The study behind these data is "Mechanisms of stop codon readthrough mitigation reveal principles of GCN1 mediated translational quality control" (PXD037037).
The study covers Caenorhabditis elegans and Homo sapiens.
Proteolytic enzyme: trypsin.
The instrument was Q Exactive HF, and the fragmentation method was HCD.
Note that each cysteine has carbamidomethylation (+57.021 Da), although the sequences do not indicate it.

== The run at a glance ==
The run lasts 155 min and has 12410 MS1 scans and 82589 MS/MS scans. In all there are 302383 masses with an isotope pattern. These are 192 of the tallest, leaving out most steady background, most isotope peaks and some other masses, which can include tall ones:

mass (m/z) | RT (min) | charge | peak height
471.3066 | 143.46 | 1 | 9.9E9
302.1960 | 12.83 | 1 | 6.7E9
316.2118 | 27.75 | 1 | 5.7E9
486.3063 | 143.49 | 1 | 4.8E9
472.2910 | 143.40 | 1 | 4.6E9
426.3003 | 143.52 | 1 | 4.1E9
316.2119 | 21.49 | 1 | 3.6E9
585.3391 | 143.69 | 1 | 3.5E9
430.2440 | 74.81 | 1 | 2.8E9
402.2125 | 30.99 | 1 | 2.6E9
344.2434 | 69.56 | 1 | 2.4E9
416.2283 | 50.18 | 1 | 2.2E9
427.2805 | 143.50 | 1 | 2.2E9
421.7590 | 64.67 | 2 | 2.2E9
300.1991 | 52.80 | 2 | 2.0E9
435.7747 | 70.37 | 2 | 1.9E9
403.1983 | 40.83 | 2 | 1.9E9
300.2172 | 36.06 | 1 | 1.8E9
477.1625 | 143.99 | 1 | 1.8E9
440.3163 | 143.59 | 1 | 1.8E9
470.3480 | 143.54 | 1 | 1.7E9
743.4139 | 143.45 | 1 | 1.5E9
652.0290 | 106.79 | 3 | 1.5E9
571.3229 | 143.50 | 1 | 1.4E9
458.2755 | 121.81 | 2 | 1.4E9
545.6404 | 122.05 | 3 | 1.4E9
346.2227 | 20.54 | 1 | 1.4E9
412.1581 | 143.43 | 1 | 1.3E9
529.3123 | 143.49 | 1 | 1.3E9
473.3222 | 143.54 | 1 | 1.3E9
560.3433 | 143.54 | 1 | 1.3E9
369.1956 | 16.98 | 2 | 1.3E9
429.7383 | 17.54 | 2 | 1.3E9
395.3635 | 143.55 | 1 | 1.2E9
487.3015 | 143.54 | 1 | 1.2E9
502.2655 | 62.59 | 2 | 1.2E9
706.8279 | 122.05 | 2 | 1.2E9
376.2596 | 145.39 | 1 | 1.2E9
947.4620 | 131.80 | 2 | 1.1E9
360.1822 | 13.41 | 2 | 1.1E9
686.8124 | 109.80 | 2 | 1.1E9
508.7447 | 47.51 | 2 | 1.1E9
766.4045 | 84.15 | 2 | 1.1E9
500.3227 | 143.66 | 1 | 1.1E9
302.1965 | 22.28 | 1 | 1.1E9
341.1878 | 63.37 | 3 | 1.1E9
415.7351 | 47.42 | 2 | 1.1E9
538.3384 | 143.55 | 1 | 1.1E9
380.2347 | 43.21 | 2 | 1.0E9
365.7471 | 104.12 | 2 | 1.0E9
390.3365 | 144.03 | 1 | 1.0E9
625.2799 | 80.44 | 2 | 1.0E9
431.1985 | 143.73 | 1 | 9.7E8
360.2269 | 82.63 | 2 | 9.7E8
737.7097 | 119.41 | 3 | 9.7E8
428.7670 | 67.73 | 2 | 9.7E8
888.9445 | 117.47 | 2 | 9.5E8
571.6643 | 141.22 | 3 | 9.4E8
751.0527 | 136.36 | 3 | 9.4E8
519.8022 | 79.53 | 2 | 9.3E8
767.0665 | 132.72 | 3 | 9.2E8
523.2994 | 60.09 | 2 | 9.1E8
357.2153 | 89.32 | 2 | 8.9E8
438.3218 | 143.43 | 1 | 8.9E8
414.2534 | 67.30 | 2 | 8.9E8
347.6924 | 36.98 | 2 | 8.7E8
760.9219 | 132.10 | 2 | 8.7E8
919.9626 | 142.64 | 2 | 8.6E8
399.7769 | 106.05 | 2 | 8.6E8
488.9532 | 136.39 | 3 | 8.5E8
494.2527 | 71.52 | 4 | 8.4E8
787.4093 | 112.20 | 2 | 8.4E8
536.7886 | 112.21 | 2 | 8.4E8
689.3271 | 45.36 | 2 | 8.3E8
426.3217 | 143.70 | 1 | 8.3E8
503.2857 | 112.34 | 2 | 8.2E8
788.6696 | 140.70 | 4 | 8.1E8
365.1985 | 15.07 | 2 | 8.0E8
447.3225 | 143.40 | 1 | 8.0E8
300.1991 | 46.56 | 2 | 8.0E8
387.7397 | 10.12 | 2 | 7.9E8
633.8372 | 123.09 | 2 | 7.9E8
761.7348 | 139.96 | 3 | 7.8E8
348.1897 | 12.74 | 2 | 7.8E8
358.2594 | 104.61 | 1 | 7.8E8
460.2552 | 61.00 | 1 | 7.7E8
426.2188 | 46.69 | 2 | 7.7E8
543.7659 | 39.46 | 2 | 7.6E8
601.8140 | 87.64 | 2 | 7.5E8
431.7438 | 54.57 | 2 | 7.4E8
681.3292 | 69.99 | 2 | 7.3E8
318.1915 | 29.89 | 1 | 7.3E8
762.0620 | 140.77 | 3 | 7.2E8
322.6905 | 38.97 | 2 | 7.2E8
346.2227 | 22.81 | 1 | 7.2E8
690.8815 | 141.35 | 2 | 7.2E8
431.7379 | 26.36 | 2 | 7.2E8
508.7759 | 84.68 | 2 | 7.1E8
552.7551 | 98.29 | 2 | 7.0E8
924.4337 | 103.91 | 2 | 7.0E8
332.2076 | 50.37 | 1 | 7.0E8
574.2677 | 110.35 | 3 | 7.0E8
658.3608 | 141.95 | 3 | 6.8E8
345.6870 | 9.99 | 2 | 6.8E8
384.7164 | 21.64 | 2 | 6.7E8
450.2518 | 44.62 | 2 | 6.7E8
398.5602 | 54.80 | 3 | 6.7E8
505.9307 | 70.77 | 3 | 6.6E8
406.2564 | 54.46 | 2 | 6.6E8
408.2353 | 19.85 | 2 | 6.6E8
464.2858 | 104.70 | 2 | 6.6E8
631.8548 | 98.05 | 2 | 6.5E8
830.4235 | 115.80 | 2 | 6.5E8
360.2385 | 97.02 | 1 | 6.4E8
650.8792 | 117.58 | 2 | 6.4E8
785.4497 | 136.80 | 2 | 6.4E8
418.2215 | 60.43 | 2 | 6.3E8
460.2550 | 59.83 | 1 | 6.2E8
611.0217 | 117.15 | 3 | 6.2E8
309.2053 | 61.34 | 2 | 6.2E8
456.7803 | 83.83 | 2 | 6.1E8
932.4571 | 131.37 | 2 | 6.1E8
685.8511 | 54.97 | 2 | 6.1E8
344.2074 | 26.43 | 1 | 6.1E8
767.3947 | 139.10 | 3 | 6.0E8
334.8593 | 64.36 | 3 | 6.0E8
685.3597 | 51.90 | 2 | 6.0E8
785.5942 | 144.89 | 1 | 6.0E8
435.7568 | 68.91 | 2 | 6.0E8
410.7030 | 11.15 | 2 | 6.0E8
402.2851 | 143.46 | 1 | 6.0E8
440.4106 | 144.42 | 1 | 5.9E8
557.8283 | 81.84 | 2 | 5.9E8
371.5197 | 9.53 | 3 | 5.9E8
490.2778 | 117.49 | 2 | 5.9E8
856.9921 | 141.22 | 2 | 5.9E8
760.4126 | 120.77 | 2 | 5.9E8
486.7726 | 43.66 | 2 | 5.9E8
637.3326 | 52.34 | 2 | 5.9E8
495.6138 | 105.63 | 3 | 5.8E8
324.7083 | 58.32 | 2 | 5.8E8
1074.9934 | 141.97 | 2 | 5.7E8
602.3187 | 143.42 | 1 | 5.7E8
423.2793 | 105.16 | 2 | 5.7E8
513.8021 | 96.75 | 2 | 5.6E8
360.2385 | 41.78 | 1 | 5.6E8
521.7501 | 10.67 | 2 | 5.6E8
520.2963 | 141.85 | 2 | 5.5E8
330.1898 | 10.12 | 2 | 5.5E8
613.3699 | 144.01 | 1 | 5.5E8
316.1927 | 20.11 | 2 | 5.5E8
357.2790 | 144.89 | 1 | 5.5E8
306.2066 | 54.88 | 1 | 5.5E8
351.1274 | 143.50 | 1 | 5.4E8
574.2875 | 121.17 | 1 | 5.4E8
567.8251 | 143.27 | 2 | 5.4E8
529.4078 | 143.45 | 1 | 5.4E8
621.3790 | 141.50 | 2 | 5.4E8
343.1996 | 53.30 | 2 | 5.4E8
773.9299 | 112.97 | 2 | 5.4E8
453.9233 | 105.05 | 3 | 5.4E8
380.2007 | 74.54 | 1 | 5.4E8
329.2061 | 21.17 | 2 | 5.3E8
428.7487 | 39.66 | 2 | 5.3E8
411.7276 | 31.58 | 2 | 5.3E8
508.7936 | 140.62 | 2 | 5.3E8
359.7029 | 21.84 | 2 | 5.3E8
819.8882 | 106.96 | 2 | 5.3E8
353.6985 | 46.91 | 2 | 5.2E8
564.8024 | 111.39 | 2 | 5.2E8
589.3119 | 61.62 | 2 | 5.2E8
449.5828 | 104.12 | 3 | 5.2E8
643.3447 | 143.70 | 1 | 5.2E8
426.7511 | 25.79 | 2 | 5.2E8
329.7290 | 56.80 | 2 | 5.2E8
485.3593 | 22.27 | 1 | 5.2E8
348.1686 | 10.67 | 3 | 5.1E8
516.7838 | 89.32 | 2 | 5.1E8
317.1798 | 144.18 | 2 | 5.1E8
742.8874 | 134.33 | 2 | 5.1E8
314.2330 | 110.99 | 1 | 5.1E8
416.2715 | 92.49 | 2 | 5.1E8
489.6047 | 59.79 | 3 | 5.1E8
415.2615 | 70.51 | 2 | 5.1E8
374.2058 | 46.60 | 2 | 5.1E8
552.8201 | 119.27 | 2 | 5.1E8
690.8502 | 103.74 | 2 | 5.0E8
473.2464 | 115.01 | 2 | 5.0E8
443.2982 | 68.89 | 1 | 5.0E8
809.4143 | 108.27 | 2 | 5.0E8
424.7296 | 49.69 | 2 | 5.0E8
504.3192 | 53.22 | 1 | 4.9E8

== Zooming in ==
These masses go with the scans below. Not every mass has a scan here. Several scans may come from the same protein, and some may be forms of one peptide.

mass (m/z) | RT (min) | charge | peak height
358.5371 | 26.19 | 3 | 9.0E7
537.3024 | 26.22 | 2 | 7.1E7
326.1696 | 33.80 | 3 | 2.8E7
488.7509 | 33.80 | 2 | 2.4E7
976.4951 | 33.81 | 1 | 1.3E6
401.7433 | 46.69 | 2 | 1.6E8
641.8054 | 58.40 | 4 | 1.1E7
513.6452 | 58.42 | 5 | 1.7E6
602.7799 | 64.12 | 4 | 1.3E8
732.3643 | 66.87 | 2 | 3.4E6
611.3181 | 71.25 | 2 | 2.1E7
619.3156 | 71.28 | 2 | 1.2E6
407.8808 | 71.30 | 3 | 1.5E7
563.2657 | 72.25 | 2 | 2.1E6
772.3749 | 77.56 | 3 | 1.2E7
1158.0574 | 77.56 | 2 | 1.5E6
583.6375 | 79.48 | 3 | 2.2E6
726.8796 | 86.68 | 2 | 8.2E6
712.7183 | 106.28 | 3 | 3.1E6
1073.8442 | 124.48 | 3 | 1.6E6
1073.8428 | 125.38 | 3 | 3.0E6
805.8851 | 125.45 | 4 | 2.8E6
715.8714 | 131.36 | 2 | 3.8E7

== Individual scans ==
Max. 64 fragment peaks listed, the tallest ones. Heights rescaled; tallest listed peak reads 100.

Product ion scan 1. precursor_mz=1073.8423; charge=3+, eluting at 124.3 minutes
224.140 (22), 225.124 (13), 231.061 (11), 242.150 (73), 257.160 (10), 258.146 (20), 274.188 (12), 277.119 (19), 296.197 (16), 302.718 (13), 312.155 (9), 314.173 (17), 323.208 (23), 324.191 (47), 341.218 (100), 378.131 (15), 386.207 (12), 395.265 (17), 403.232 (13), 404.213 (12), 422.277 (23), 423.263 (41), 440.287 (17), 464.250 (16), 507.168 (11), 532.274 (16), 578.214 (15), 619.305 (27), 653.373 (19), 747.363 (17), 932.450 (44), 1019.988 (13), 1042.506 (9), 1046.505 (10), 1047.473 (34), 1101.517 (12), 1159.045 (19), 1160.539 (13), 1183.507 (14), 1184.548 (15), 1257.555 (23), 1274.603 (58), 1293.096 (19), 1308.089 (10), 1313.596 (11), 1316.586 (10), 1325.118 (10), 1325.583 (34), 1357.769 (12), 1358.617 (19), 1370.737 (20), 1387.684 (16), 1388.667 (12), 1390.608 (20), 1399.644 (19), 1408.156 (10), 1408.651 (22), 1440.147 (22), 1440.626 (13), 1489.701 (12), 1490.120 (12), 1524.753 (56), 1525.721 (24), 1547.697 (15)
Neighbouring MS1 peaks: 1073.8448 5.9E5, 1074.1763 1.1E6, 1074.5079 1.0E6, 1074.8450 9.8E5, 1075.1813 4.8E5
Hits:
#1 QLVVMGEM(ox)NYGENTIHININ(deam)GQQSQEQK (prob. 0.90)
#2 QLVVM(ox)GEMNYGENTIHININ(deam)GQQSQEQK (prob. 0.05)
From: Vitellogenin-6 (vit-6, P18948)
Assigned peaks under the best match: y3 at 404.213, y4 at 532.274, y5 at 619.305, y6 at 747.363, y8 at 932.450, y9 at 1047.473, y10 at 1160.539, y11 at 1274.603, y12 at 1387.684, y13 at 1524.753, y18++ at 1019.988, y19++ at 1101.517, y24++ at 1390.608, y25++ at 1440.147, y26++ at 1489.701, b2 at 242.150, b3 at 341.218, b4 at 440.287, b25++ at 1408.651, y2-H2O at 257.160, y2-NH3 at 258.146, y3-H2O at 386.207, y11-NH3 at 1257.555, y23-NH3++ at 1316.586, y24-CH4SO++ at 1358.617, y25-CH4SO++ at 1408.156, b2-H2O at 224.140, b2-NH3 at 225.124, b3-H2O at 323.208, b3-NH3 at 324.191, b4-H2O at 422.277, b4-NH3 at 423.263, b25-H2O++ at 1399.644

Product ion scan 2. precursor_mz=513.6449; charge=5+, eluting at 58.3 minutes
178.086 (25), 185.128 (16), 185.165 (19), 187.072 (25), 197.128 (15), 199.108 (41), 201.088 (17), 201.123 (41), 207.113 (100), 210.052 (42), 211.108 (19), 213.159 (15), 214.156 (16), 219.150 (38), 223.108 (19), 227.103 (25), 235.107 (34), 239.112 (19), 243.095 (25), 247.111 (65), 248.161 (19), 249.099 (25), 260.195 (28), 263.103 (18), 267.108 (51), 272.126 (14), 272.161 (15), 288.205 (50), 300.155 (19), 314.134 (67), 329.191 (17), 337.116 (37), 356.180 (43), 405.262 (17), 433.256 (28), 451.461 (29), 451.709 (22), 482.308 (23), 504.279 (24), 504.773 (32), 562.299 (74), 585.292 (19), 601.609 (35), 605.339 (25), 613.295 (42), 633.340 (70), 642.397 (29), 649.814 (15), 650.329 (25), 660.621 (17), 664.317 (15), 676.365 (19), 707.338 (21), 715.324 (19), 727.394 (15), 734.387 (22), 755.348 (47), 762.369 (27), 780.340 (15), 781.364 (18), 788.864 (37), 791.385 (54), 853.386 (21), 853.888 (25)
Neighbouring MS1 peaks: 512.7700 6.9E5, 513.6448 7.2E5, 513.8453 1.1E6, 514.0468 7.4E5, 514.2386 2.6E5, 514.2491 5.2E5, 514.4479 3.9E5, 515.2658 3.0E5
Hits:
#1 RYLEAEPEYDEEEHREQITK (prob. 0.99)
From: Vitellogenin-6 (vit-6, P18948)
Assigned peaks: y2 at 248.161, y9++ at 585.292, y10++ at 649.814, y11++ at 707.338, y12++ at 788.864, y13++ at 853.386, y14+++ at 601.609, b3 at 433.256, b4 at 562.299, b5 at 633.340, b6 at 762.369, y12-NH3++ at 780.340, a3 at 405.262, a5 at 605.339, a6 at 734.387, y13++ 13C at 853.888

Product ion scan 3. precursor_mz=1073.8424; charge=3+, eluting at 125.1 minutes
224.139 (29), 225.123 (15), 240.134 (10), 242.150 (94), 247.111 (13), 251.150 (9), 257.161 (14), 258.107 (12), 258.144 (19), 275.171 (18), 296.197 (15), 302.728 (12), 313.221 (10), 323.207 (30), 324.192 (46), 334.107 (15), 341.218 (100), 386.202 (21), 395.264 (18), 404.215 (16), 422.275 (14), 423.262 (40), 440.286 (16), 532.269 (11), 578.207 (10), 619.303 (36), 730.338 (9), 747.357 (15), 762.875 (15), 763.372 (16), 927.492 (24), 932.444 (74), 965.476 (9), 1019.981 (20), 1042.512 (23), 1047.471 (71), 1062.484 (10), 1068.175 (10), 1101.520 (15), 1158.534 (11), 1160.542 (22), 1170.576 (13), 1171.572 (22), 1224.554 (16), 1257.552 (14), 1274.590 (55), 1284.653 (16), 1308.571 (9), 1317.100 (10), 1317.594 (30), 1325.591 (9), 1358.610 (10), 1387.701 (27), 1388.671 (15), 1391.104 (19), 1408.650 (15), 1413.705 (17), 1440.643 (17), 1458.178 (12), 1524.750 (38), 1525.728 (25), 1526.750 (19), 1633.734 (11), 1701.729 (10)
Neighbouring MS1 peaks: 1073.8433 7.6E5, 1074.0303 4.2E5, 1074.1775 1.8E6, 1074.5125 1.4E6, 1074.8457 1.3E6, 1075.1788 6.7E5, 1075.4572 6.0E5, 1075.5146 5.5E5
Same precursor as scan 1. A modification may sit on another residue here, which would move the fragments between the two sites. Shared peaks include scan 1's y8, y9, y10, y11, y12, y13, y18++ and y19++.
Hits:
#1 QLVVM(ox)GEMNYGENTIHININ(deam)GQQSQEQK (prob. 0.80)
#2 QLVVMGEM(ox)NYGENTIHININ(deam)GQQSQEQK (prob. 0.20)
From: Vitellogenin-6 (vit-6, P18948)
Assigned peaks under the best match: y2 at 275.171, y3 at 404.215, y4 at 532.269, y5 at 619.303, y6 at 747.357, y8 at 932.444, y9 at 1047.471, y10 at 1160.542, y11 at 1274.590, y12 at 1387.701, y13 at 1524.750, y13++ at 762.875, y18++ at 1019.981, y19++ at 1101.520, y20++ at 1158.534, y23++ at 1317.100, b2 at 242.150, b3 at 341.218, b4 at 440.286, b25++ at 1408.650, y2-H2O at 257.161, y2-NH3 at 258.144, y3-H2O at 386.202, y6-NH3 at 730.338, y11-NH3 at 1257.552, y23-NH3++ at 1308.571, b2-H2O at 224.139, b2-NH3 at 225.123, b3-H2O at 323.207, b3-NH3 at 324.192, b4-H2O at 422.275, b4-NH3 at 423.262, a3 at 313.221, prec-NH3+++ at 1068.175, internal-VM(ox) at 247.111, internal-IH at 251.150, internal-QE at 258.107, internal-M(ox)GE at 334.107, y13++ 13C at 763.372, y23++ 13C at 1317.594

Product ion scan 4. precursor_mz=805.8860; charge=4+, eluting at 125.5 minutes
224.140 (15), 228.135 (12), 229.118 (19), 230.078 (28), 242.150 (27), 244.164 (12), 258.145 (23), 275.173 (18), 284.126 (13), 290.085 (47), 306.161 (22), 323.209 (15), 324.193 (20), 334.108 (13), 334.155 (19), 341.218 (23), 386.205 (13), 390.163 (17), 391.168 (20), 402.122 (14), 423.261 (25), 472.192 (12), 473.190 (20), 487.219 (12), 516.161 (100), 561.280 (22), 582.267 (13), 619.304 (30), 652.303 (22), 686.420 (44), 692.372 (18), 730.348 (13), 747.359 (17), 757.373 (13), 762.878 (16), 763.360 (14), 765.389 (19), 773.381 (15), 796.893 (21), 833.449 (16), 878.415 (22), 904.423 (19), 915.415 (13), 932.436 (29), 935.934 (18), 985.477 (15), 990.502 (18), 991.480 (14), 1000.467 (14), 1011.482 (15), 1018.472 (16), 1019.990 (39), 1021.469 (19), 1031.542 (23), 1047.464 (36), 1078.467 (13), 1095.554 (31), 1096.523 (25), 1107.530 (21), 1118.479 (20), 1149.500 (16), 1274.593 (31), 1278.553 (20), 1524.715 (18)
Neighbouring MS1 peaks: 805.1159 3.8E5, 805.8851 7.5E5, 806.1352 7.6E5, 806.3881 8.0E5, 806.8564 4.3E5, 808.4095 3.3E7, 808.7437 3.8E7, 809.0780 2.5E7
Hits:
#1 QLVVM(ox)GEMNYGENTIHININ(deam)GQQSQEQK at M+1 (prob. 0.90)
From: Vitellogenin-6 (vit-6, P18948)
Assigned peaks: y2 at 275.173, y5 at 619.304, y6 at 747.359, y8 at 932.436, y9 at 1047.464, y11 at 1274.593, y13 at 1524.715, y13++ at 762.878, y17++ at 991.480, y18++ at 1019.990, y23+++ at 878.415, b2 at 242.150, b3 at 341.218, b7 at 773.381, b8 at 904.423, b9 at 1018.472, y2-NH3 at 258.145, y3-H2O at 386.205, y6-NH3 at 730.348, y8-NH3 at 915.415, y18-NH3++ at 1011.482, b2-H2O at 224.140, b3-H2O at 323.209, b3-NH3 at 324.193, b4-NH3 at 423.261, b9-H2O at 1000.467, b18-H2O++ at 1021.469, internal-IN at 228.135, internal-IN(deam) at 229.118, internal-M(ox)GE at 334.108

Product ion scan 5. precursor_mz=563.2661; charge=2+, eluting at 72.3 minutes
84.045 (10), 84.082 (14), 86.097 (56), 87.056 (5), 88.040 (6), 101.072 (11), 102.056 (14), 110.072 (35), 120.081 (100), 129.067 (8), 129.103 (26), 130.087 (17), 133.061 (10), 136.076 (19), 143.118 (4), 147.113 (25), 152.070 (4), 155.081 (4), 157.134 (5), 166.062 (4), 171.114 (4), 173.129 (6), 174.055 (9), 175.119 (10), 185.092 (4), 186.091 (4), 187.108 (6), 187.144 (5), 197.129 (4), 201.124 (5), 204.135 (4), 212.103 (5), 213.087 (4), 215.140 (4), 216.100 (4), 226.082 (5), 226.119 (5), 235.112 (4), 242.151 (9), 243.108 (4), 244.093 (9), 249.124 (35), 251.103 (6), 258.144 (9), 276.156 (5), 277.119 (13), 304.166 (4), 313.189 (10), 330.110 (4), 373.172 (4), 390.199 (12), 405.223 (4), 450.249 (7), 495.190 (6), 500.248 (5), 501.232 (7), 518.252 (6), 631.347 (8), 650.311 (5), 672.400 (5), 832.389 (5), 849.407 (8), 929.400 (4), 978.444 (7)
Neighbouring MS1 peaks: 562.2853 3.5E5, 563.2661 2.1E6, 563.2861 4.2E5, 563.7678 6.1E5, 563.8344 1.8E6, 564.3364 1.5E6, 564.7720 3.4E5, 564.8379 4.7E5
Hits:
#1 FEW(diox)LQNEK (prob. 0.90)
From: Vitellogenin-6 (vit-6, P18948)
Assigned peaks: y1 at 147.113, y2 at 276.156, y3 at 390.199, y4 at 518.252, y5 at 631.347, y6 at 849.407, y7 at 978.444, b2 at 277.119, b3 at 495.190, y1-H2O at 129.103, y1-NH3 at 130.087, y2-H2O at 258.144, y3-NH3 at 373.172, y4-H2O at 500.248, y4-NH3 at 501.232, y6-NH3 at 832.389, a2 at 249.124, internal-NE-CO at 216.100, internal-NE-H2O at 226.082, internal-LQ at 242.151, internal-QN at 243.108, internal-NE at 244.093, E-H2O immonium at 84.045, K-NH3 immonium at 84.082, L/I immonium at 86.097, N immonium at 87.056, Q immonium at 101.072, E immonium at 102.056, F immonium at 120.081

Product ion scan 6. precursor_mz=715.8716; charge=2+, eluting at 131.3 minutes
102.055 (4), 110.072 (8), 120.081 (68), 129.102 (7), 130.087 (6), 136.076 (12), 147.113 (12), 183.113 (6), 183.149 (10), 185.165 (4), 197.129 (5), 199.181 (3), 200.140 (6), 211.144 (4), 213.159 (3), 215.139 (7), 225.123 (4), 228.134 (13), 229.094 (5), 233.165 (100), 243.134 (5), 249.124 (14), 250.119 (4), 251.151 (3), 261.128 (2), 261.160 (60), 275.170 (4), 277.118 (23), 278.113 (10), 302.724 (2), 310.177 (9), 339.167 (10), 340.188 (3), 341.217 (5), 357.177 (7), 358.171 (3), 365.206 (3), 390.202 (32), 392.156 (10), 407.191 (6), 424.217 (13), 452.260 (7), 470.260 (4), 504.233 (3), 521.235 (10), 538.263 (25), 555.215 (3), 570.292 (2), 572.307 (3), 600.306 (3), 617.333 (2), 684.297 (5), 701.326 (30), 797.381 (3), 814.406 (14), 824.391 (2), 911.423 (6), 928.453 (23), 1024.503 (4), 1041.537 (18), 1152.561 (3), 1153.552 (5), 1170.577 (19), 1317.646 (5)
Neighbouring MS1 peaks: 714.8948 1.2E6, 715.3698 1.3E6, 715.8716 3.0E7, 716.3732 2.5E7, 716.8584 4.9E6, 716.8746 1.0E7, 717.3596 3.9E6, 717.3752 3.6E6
Hits:
#1 IFELNLYNNYK (prob. 0.99)
From: Vitellogenin-6 (vit-6, P18948)
Assigned peaks: y1 at 147.113, y2 at 310.177, y3 at 424.217, y4 at 538.263, y5 at 701.326, y6 at 814.406, y7 at 928.453, y8 at 1041.537, y9 at 1170.577, y10 at 1317.646, b2 at 261.160, b3 at 390.202, b5 at 617.333, y1-H2O at 129.102, y1-NH3 at 130.087, y3-NH3 at 407.191, y4-NH3 at 521.235, y5-NH3 at 684.297, y6-NH3 at 797.381, y7-NH3 at 911.423, y8-NH3 at 1024.503, y9-H2O at 1152.561, y9-NH3 at 1153.552, b5-NH3 at 600.306, a2 at 233.165, internal-LN-CO at 200.140, internal-EL-CO at 215.139, internal-EL-H2O at 225.123, internal-LN at 228.134, internal-NN at 229.094, internal-EL at 243.134, internal-FE-CO at 249.124, internal-YN-CO at 250.119, internal-FE at 277.118, internal-YN at 278.113, internal-ELN-H2O at 339.167, internal-LNL at 341.217, internal-ELN at 357.177, internal-YNN at 392.156, internal-ELNL at 470.260, E immonium at 102.055, F immonium at 120.081, Y immonium at 136.076

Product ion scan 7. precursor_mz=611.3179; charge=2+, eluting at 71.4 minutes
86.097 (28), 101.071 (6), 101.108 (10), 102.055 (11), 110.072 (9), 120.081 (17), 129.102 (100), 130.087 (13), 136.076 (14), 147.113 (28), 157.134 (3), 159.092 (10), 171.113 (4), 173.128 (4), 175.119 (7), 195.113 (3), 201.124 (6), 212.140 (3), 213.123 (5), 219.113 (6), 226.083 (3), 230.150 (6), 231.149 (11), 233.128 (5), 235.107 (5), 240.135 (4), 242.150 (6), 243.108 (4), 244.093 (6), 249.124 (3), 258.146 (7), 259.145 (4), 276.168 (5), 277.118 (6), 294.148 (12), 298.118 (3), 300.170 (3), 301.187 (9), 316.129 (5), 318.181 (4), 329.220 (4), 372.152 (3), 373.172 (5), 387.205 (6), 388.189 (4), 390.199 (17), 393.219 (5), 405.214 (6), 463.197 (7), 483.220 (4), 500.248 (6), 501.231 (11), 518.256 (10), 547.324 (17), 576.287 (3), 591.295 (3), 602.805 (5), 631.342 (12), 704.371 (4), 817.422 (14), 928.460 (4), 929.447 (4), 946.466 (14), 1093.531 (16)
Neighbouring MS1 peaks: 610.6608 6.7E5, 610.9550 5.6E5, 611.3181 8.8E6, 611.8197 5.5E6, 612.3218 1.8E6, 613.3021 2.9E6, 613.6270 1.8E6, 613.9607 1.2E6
Against scan 5, this peptide measures about 96.10 Da heavier. The peaks in common include scan 5's y1, y3, y4 and y5. Moved by the same mass: scan 5's b3 to 591.295 (b4 here).
Hits:
#1 KFEWLQNEK (prob. 0.99)
From: Vitellogenin-6 (vit-6, P18948)
Assigned peaks: y1 at 147.113, y3 at 390.199, y4 at 518.256, y5 at 631.342, y6 at 817.422, y8 at 1093.531, b2 at 276.168, b3 at 405.214, b4 at 591.295, b5 at 704.371, y1-H2O at 129.102, y1-NH3 at 130.087, y2-H2O at 258.146, y3-NH3 at 373.172, y4-H2O at 500.248, y4-NH3 at 501.231, b2-NH3 at 259.145, b3-H2O at 387.205, b3-NH3 at 388.189, b7-H2O at 928.460, b7-NH3 at 929.447, a1 at 101.108, prec-NH3++ at 602.805, internal-NE-H2O at 226.083, internal-LQ at 242.150, internal-QN at 243.108, internal-NE at 244.093, internal-FE-CO at 249.124, internal-FE at 277.118, internal-EW-H2O at 298.118, internal-WL at 300.170, internal-EW at 316.129, internal-QNE at 372.152, internal-FEW at 463.197, internal-FEWL at 576.287, L/I immonium at 86.097, Q immonium at 101.071, E immonium at 102.055, F immonium at 120.081, W immonium at 159.092

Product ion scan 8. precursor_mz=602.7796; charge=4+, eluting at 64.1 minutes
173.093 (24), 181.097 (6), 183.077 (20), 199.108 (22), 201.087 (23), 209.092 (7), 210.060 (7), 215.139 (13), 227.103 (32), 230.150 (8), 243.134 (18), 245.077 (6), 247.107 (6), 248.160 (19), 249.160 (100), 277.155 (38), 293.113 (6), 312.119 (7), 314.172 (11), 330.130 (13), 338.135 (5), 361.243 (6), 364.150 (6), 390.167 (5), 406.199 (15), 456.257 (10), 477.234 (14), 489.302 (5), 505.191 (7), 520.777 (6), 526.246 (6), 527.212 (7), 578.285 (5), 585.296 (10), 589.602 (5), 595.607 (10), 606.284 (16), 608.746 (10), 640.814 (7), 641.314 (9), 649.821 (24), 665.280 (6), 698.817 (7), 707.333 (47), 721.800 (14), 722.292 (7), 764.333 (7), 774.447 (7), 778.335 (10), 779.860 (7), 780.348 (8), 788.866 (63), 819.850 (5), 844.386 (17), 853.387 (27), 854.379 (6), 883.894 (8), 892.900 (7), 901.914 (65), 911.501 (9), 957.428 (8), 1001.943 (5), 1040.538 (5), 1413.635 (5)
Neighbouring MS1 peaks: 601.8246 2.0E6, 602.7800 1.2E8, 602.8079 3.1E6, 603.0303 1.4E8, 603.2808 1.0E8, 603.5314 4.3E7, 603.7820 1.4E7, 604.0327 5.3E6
Compared with scan 2, the neutral mass is about 156.10 Da lighter. The peaks in common include that scan's y2, y9++, y10++, y11++, y12++ and y13++. Shifted by that mass: that scan's b3 to 277.155 (b2 here), b4 to 406.199 (b3 here), b5 to 477.234 (b4 here), b6 to 606.284 (b5 here).
Hits:
#1 YLEAEPEYDEEEHREQITK (prob. 0.99)
From: Vitellogenin-6 (vit-6, P18948)
Assigned peaks: y2 at 248.160, y3 at 361.243, y4 at 489.302, y6 at 774.447, y7 at 911.501, y7++ at 456.257, y8 at 1040.538, y8++ at 520.777, y9++ at 585.296, y10++ at 649.821, y11++ at 707.333, y12++ at 788.866, y12+++ at 526.246, y13++ at 853.387, y14++ at 901.914, y16++ at 1001.943, b2 at 277.155, b3 at 406.199, b4 at 477.234, b5 at 606.284, y2-H2O at 230.150, y10-H2O++ at 640.814, y10-NH3++ at 641.314, y11-NH3++ at 698.817, y12-H2O++ at 779.860, y12-NH3++ at 780.348, y13-H2O++ at 844.386, y14-H2O++ at 892.900, y15-H2O++ at 957.428, a2 at 249.160, a5 at 578.285, internal-EA-CO at 173.093, internal-EA-H2O at 183.077, internal-EP-CO at 199.108, internal-EA at 201.087, internal-EP-H2O at 209.092, internal-IT at 215.139, internal-EP at 227.103, internal-LE at 243.134, internal-DE at 245.077, internal-EY at 293.113, internal-EAE-H2O at 312.119, internal-LEA at 314.172, internal-EAE at 330.130, internal-PEY at 390.167, internal-PEYD at 505.191

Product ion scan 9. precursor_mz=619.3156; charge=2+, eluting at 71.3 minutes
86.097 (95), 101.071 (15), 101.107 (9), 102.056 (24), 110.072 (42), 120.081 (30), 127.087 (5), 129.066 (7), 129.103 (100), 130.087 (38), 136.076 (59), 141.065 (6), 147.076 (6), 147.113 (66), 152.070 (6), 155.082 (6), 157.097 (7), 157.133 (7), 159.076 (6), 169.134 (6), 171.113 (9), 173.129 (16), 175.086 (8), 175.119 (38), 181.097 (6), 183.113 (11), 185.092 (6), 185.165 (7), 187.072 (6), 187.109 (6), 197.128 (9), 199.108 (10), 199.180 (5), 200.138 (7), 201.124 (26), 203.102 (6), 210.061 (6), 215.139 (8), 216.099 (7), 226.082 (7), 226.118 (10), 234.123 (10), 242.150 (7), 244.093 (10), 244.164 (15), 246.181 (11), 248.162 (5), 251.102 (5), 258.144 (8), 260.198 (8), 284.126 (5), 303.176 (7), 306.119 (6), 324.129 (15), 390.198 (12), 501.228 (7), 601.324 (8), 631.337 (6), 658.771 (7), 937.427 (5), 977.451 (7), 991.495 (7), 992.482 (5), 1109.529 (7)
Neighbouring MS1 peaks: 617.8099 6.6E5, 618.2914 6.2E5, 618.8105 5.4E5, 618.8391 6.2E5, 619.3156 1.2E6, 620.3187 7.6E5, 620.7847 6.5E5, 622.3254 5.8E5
Against scan 7, this peptide measures about 16.00 Da heavier. Recurring here: scan 7's y1, y3 and y5. Shifted by that mass: scan 7's y8 to 1109.529.
Hits:
#1 KFEW(ox)LQNEK (prob. 0.55)
From: Vitellogenin-6 (vit-6, P18948), if the peptide is right
Assigned peaks: y1 at 147.113, y3 at 390.198, y5 at 631.337, y8 at 1109.529, y1-H2O at 129.103, y1-NH3 at 130.087, y2-H2O at 258.144, y4-NH3 at 501.228, a1 at 101.107, L/I immonium at 86.097, Q immonium at 101.071, E immonium at 102.056, F immonium at 120.081

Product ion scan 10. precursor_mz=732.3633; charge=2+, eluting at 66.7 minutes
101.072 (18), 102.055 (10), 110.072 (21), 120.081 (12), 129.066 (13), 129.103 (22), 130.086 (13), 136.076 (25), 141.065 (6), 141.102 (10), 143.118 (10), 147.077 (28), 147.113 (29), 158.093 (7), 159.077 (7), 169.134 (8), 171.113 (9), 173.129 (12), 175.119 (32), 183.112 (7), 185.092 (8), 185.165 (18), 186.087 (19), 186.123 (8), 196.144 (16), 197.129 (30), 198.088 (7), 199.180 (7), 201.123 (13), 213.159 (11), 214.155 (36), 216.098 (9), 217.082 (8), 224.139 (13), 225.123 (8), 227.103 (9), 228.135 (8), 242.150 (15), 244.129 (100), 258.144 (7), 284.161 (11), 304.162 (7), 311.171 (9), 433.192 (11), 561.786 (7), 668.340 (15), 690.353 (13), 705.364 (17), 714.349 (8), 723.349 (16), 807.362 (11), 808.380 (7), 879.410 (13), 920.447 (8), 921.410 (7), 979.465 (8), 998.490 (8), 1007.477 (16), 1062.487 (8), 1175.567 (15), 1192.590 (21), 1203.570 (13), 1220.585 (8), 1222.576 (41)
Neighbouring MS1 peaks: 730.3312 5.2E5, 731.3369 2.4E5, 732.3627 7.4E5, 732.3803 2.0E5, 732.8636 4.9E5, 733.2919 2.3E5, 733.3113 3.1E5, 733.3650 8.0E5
Hits:
#1 QLSQSLDREYPQ (prob. 0.99)
From: Vitellogenin-6 (vit-6, P18948)
Assigned peaks: y1 at 147.077, y2 at 244.129, y6 at 807.362, y7 at 920.447, y8 at 1007.477, y10 at 1222.576, b2 at 242.150, b10 at 1220.585, y1-H2O at 129.066, y2-NH3 at 227.103, b2-H2O at 224.139, b2-NH3 at 225.123, b3-H2O at 311.171, b10-NH3 at 1203.570, a1 at 101.072, a2 at 214.155, a10 at 1192.590, prec-H2O++ at 723.349, internal-LS-CO at 173.129, internal-LS-H2O at 183.112, internal-SQ-H2O at 198.088, internal-LS at 201.123, internal-SQ at 216.098, E immonium at 102.055, Y immonium at 136.076

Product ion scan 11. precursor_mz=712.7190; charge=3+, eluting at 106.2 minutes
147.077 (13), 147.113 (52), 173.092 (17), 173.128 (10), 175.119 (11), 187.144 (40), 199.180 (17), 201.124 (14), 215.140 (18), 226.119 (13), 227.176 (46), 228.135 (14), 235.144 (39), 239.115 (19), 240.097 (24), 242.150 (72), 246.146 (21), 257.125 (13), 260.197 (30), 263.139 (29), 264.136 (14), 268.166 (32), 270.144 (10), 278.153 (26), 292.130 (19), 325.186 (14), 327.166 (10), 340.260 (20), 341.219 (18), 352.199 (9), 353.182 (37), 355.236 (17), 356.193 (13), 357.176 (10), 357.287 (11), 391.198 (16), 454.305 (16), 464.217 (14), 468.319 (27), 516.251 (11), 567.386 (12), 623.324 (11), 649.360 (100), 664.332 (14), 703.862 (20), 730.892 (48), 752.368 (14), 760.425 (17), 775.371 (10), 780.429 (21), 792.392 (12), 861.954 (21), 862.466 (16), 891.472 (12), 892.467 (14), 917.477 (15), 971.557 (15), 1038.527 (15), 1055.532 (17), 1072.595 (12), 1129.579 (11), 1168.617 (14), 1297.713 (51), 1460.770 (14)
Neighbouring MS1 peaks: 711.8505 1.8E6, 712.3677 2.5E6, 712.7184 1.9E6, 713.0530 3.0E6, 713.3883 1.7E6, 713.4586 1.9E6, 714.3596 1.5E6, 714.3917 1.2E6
Hits:
#1 ATIQYVYPQTPRTVEELK (prob. 0.99)
From: Vitellogenin-6 (vit-6, P18948)
Assigned peaks: y1 at 147.113, y2 at 260.197, y8 at 971.557, y9 at 1072.595, y11 at 1297.713, y11++ at 649.360, y12 at 1460.770, y12++ at 730.892, y13++ at 780.429, y14++ at 861.954, b2 at 173.092, y15-NH3++ at 917.477, b3-H2O at 268.166, internal-PQT at 327.166, internal-QYV at 391.198

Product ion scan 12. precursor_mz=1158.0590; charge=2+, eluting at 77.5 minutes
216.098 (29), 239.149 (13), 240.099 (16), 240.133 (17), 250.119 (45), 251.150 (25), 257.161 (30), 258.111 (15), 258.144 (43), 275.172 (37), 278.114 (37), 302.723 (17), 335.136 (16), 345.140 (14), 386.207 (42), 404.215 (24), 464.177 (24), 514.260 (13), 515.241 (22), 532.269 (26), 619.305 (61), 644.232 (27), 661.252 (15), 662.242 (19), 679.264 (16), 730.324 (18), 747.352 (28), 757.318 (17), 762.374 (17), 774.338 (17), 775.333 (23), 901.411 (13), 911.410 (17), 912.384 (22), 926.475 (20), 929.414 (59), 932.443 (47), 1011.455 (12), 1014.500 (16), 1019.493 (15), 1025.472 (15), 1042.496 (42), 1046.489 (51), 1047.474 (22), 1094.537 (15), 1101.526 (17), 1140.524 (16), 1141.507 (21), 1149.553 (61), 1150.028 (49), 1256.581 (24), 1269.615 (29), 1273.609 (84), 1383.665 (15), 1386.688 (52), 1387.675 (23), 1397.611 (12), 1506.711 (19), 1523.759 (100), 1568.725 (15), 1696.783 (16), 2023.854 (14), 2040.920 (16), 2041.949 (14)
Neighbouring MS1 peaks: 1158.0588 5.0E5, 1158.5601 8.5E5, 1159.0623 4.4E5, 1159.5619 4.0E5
Compared with scan 1, the neutral mass is about 904.40 Da lighter. The peaks in common include that scan's y3, y4, y5, y6 and y8.
Hits:
#1 NYGENTIHININGQQSQEQK (prob. 0.99)
From: Vitellogenin-6 (vit-6, P18948)
Assigned peaks: y2 at 275.172, y3 at 404.215, y4 at 532.269, y5 at 619.305, y6 at 747.352, y8 at 932.443, y9 at 1046.489, y11 at 1273.609, y12 at 1386.688, y13 at 1523.759, y13++ at 762.374, y16++ at 926.475, y18++ at 1019.493, b2 at 278.114, b3 at 335.136, b4 at 464.177, b6 at 679.264, b8 at 929.414, b9 at 1042.496, b11 at 1269.615, b12 at 1383.665, b14 at 1568.725, b15 at 1696.783, b18 at 2040.920, y2-H2O at 257.161, y2-NH3 at 258.144, y3-H2O at 386.207, y4-H2O at 514.260, y4-NH3 at 515.241, y6-NH3 at 730.324, y11-NH3 at 1256.581, y13-NH3 at 1506.711, b6-H2O at 661.252, b6-NH3 at 662.242, b7-H2O at 774.338, b7-NH3 at 775.333, b8-H2O at 911.410, b8-NH3 at 912.384, b9-NH3 at 1025.472, a2 at 250.119, a8 at 901.411, a9 at 1014.500, prec-NH3++ at 1149.553, internal-NT at 216.098, internal-IH at 251.150, internal-ENT at 345.140

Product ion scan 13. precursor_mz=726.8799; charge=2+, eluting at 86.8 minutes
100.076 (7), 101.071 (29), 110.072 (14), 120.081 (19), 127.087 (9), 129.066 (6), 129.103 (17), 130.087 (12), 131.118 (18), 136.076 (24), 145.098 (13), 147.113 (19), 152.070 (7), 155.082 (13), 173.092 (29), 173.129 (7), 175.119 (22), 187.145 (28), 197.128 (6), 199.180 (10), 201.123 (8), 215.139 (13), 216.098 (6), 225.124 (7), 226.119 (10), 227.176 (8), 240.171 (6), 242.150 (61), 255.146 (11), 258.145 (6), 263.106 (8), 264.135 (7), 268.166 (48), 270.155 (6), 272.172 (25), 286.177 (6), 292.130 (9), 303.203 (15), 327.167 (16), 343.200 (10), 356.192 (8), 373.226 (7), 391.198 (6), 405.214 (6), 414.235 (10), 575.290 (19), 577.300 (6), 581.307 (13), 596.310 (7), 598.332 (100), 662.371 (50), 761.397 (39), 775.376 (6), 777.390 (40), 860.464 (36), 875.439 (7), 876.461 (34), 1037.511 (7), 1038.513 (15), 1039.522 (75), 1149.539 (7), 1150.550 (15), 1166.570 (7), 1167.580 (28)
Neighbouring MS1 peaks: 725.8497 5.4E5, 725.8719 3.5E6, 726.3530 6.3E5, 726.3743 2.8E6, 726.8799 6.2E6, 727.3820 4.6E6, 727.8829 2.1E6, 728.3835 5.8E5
Hits: none found

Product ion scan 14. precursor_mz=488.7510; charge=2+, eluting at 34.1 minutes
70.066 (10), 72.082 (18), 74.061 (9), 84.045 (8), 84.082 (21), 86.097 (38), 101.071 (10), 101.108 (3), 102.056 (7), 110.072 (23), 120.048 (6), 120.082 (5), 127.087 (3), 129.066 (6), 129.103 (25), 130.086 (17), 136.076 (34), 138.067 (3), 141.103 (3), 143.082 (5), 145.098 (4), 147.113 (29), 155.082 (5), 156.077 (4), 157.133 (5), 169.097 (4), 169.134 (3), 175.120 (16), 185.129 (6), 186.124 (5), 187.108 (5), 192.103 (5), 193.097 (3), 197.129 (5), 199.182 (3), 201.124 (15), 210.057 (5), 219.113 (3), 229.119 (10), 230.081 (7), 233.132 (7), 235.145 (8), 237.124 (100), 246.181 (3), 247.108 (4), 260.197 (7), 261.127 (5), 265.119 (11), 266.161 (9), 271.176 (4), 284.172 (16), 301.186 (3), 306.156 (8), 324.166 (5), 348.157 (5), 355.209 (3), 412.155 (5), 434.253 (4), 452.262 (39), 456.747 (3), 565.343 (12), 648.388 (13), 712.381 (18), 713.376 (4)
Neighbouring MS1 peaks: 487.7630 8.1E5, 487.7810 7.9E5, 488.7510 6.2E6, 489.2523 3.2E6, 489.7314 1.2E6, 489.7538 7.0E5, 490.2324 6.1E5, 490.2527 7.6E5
Hits:
#1 TYM(ox)LPAHK (prob. 0.99)
From: Vitellogenin-6 (vit-6, P18948)
Assigned peaks: y1 at 147.113, y2 at 284.172, y3 at 355.209, y4 at 452.262, y5 at 565.343, y6 at 712.381, b2 at 265.119, b3 at 412.155, y1-H2O at 129.103, y1-NH3 at 130.086, y2-H2O at 266.161, y4-H2O at 434.253, y6-CH4SO at 648.388, b2-H2O at 247.108, b3-CH4SO at 348.157, a1 at 74.061, a2 at 237.124, internal-PA-CO at 141.103, internal-PA at 169.097, internal-M(ox)L-CO at 233.132, internal-M(ox)L at 261.127, internal-PAH at 306.156, P immonium at 70.066, K-NH3 immonium at 84.082, L/I immonium at 86.097, K immonium at 101.108, H immonium at 110.072, Y immonium at 136.076

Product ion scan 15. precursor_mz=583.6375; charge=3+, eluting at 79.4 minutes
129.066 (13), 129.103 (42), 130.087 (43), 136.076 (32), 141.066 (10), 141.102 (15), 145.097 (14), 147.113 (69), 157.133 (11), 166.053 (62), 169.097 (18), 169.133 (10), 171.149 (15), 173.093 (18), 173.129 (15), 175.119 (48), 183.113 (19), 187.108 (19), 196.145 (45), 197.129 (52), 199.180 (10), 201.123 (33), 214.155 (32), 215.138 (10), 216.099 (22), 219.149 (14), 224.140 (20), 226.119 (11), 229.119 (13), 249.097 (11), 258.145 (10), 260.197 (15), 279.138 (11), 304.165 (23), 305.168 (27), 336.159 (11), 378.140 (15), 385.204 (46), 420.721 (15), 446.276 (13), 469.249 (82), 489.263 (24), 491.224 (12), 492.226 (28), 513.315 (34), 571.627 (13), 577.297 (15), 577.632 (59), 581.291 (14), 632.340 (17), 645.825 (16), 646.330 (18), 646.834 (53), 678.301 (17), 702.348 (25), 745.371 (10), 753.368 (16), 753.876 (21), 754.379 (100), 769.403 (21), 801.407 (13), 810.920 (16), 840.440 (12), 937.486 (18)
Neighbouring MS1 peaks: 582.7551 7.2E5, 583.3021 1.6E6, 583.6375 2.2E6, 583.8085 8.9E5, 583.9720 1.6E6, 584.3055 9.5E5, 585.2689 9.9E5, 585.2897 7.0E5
Hits: unknown

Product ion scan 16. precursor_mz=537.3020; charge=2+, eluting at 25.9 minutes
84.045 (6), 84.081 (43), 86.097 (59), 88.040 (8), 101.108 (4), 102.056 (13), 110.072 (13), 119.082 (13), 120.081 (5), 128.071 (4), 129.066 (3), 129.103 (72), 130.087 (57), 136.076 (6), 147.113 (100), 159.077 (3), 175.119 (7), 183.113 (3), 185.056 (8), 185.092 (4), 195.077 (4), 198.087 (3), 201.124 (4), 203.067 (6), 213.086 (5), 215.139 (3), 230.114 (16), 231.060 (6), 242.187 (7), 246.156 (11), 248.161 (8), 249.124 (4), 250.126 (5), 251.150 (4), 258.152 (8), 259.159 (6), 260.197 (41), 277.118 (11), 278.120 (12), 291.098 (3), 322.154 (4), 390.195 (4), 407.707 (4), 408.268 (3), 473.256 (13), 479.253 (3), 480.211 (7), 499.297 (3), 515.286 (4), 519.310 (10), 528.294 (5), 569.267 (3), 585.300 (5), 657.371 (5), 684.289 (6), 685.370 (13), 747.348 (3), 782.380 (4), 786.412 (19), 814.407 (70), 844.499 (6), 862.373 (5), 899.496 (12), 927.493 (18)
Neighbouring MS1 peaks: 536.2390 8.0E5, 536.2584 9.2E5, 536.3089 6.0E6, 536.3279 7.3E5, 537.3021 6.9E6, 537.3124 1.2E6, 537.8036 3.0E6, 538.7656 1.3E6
Hits:
#1 TQIRGEELK (prob. 0.99)
From: Vitellogenin-6 (vit-6, P18948)
Assigned peaks: y1 at 147.113, y2 at 260.197, b2 at 230.114, b4 at 499.297, b6 at 685.370, b7 at 814.407, b7++ at 407.707, b8 at 927.493, y1-H2O at 129.103, y1-NH3 at 130.087, y2-H2O at 242.187, b2-NH3 at 213.086, a6 at 657.371, a7 at 786.412, a8 at 899.496, prec-H2O++ at 528.294, E-H2O immonium at 84.045, K-NH3 immonium at 84.081, L/I immonium at 86.097, K immonium at 101.108, E immonium at 102.056

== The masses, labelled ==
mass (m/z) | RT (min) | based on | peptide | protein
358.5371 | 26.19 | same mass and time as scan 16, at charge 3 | TQIRGEELK | vit-6
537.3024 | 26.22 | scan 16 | TQIRGEELK | vit-6
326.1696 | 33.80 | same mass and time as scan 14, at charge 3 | TYM(ox)LPAHK | vit-6
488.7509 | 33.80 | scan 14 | TYM(ox)LPAHK | vit-6
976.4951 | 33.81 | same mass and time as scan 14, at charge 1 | TYM(ox)LPAHK | vit-6
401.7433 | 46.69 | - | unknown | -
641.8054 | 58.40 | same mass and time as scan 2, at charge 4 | RYLEAEPEYDEEEHREQITK | vit-6
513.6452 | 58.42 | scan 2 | RYLEAEPEYDEEEHREQITK | vit-6
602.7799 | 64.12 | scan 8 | YLEAEPEYDEEEHREQITK | vit-6
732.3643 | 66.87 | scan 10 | QLSQSLDREYPQ | vit-6
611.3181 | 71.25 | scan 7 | KFEWLQNEK | vit-6
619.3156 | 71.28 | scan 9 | KFEW(ox)LQNEK (uncertain) | vit-6, if the peptide is right
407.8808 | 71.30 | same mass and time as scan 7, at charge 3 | KFEWLQNEK | vit-6
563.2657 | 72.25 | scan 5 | FEW(diox)LQNEK | vit-6
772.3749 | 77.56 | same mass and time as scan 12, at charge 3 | NYGENTIHININGQQSQEQK | vit-6
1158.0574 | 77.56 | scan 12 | NYGENTIHININGQQSQEQK | vit-6
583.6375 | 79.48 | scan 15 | unknown | -
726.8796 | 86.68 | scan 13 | unknown | -
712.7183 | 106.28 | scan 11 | ATIQYVYPQTPRTVEELK | vit-6
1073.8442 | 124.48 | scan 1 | QLVVMGEM(ox)NYGENTIHININ(deam)GQQSQEQK (site uncertain) | vit-6
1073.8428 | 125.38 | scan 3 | QLVVM(ox)GEMNYGENTIHININ(deam)GQQSQEQK (site uncertain) | vit-6
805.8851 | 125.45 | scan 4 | QLVVM(ox)GEMNYGENTIHININ(deam)GQQSQEQK at M+1 | vit-6
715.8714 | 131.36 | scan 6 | IFELNLYNNYK | vit-6

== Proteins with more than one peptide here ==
- Scans 1, 2, 3, 4, 5, 6, 7, 8, 10, 11, 12, 14 and 16: 11 peptides of Vitellogenin-6 (vit-6, P18948). These scans cover residues 998-1017, 1055-1065, 1081-1109, 1141-1167 and 1173-1200 of its 1651 residues. Scan 9 may belong here too.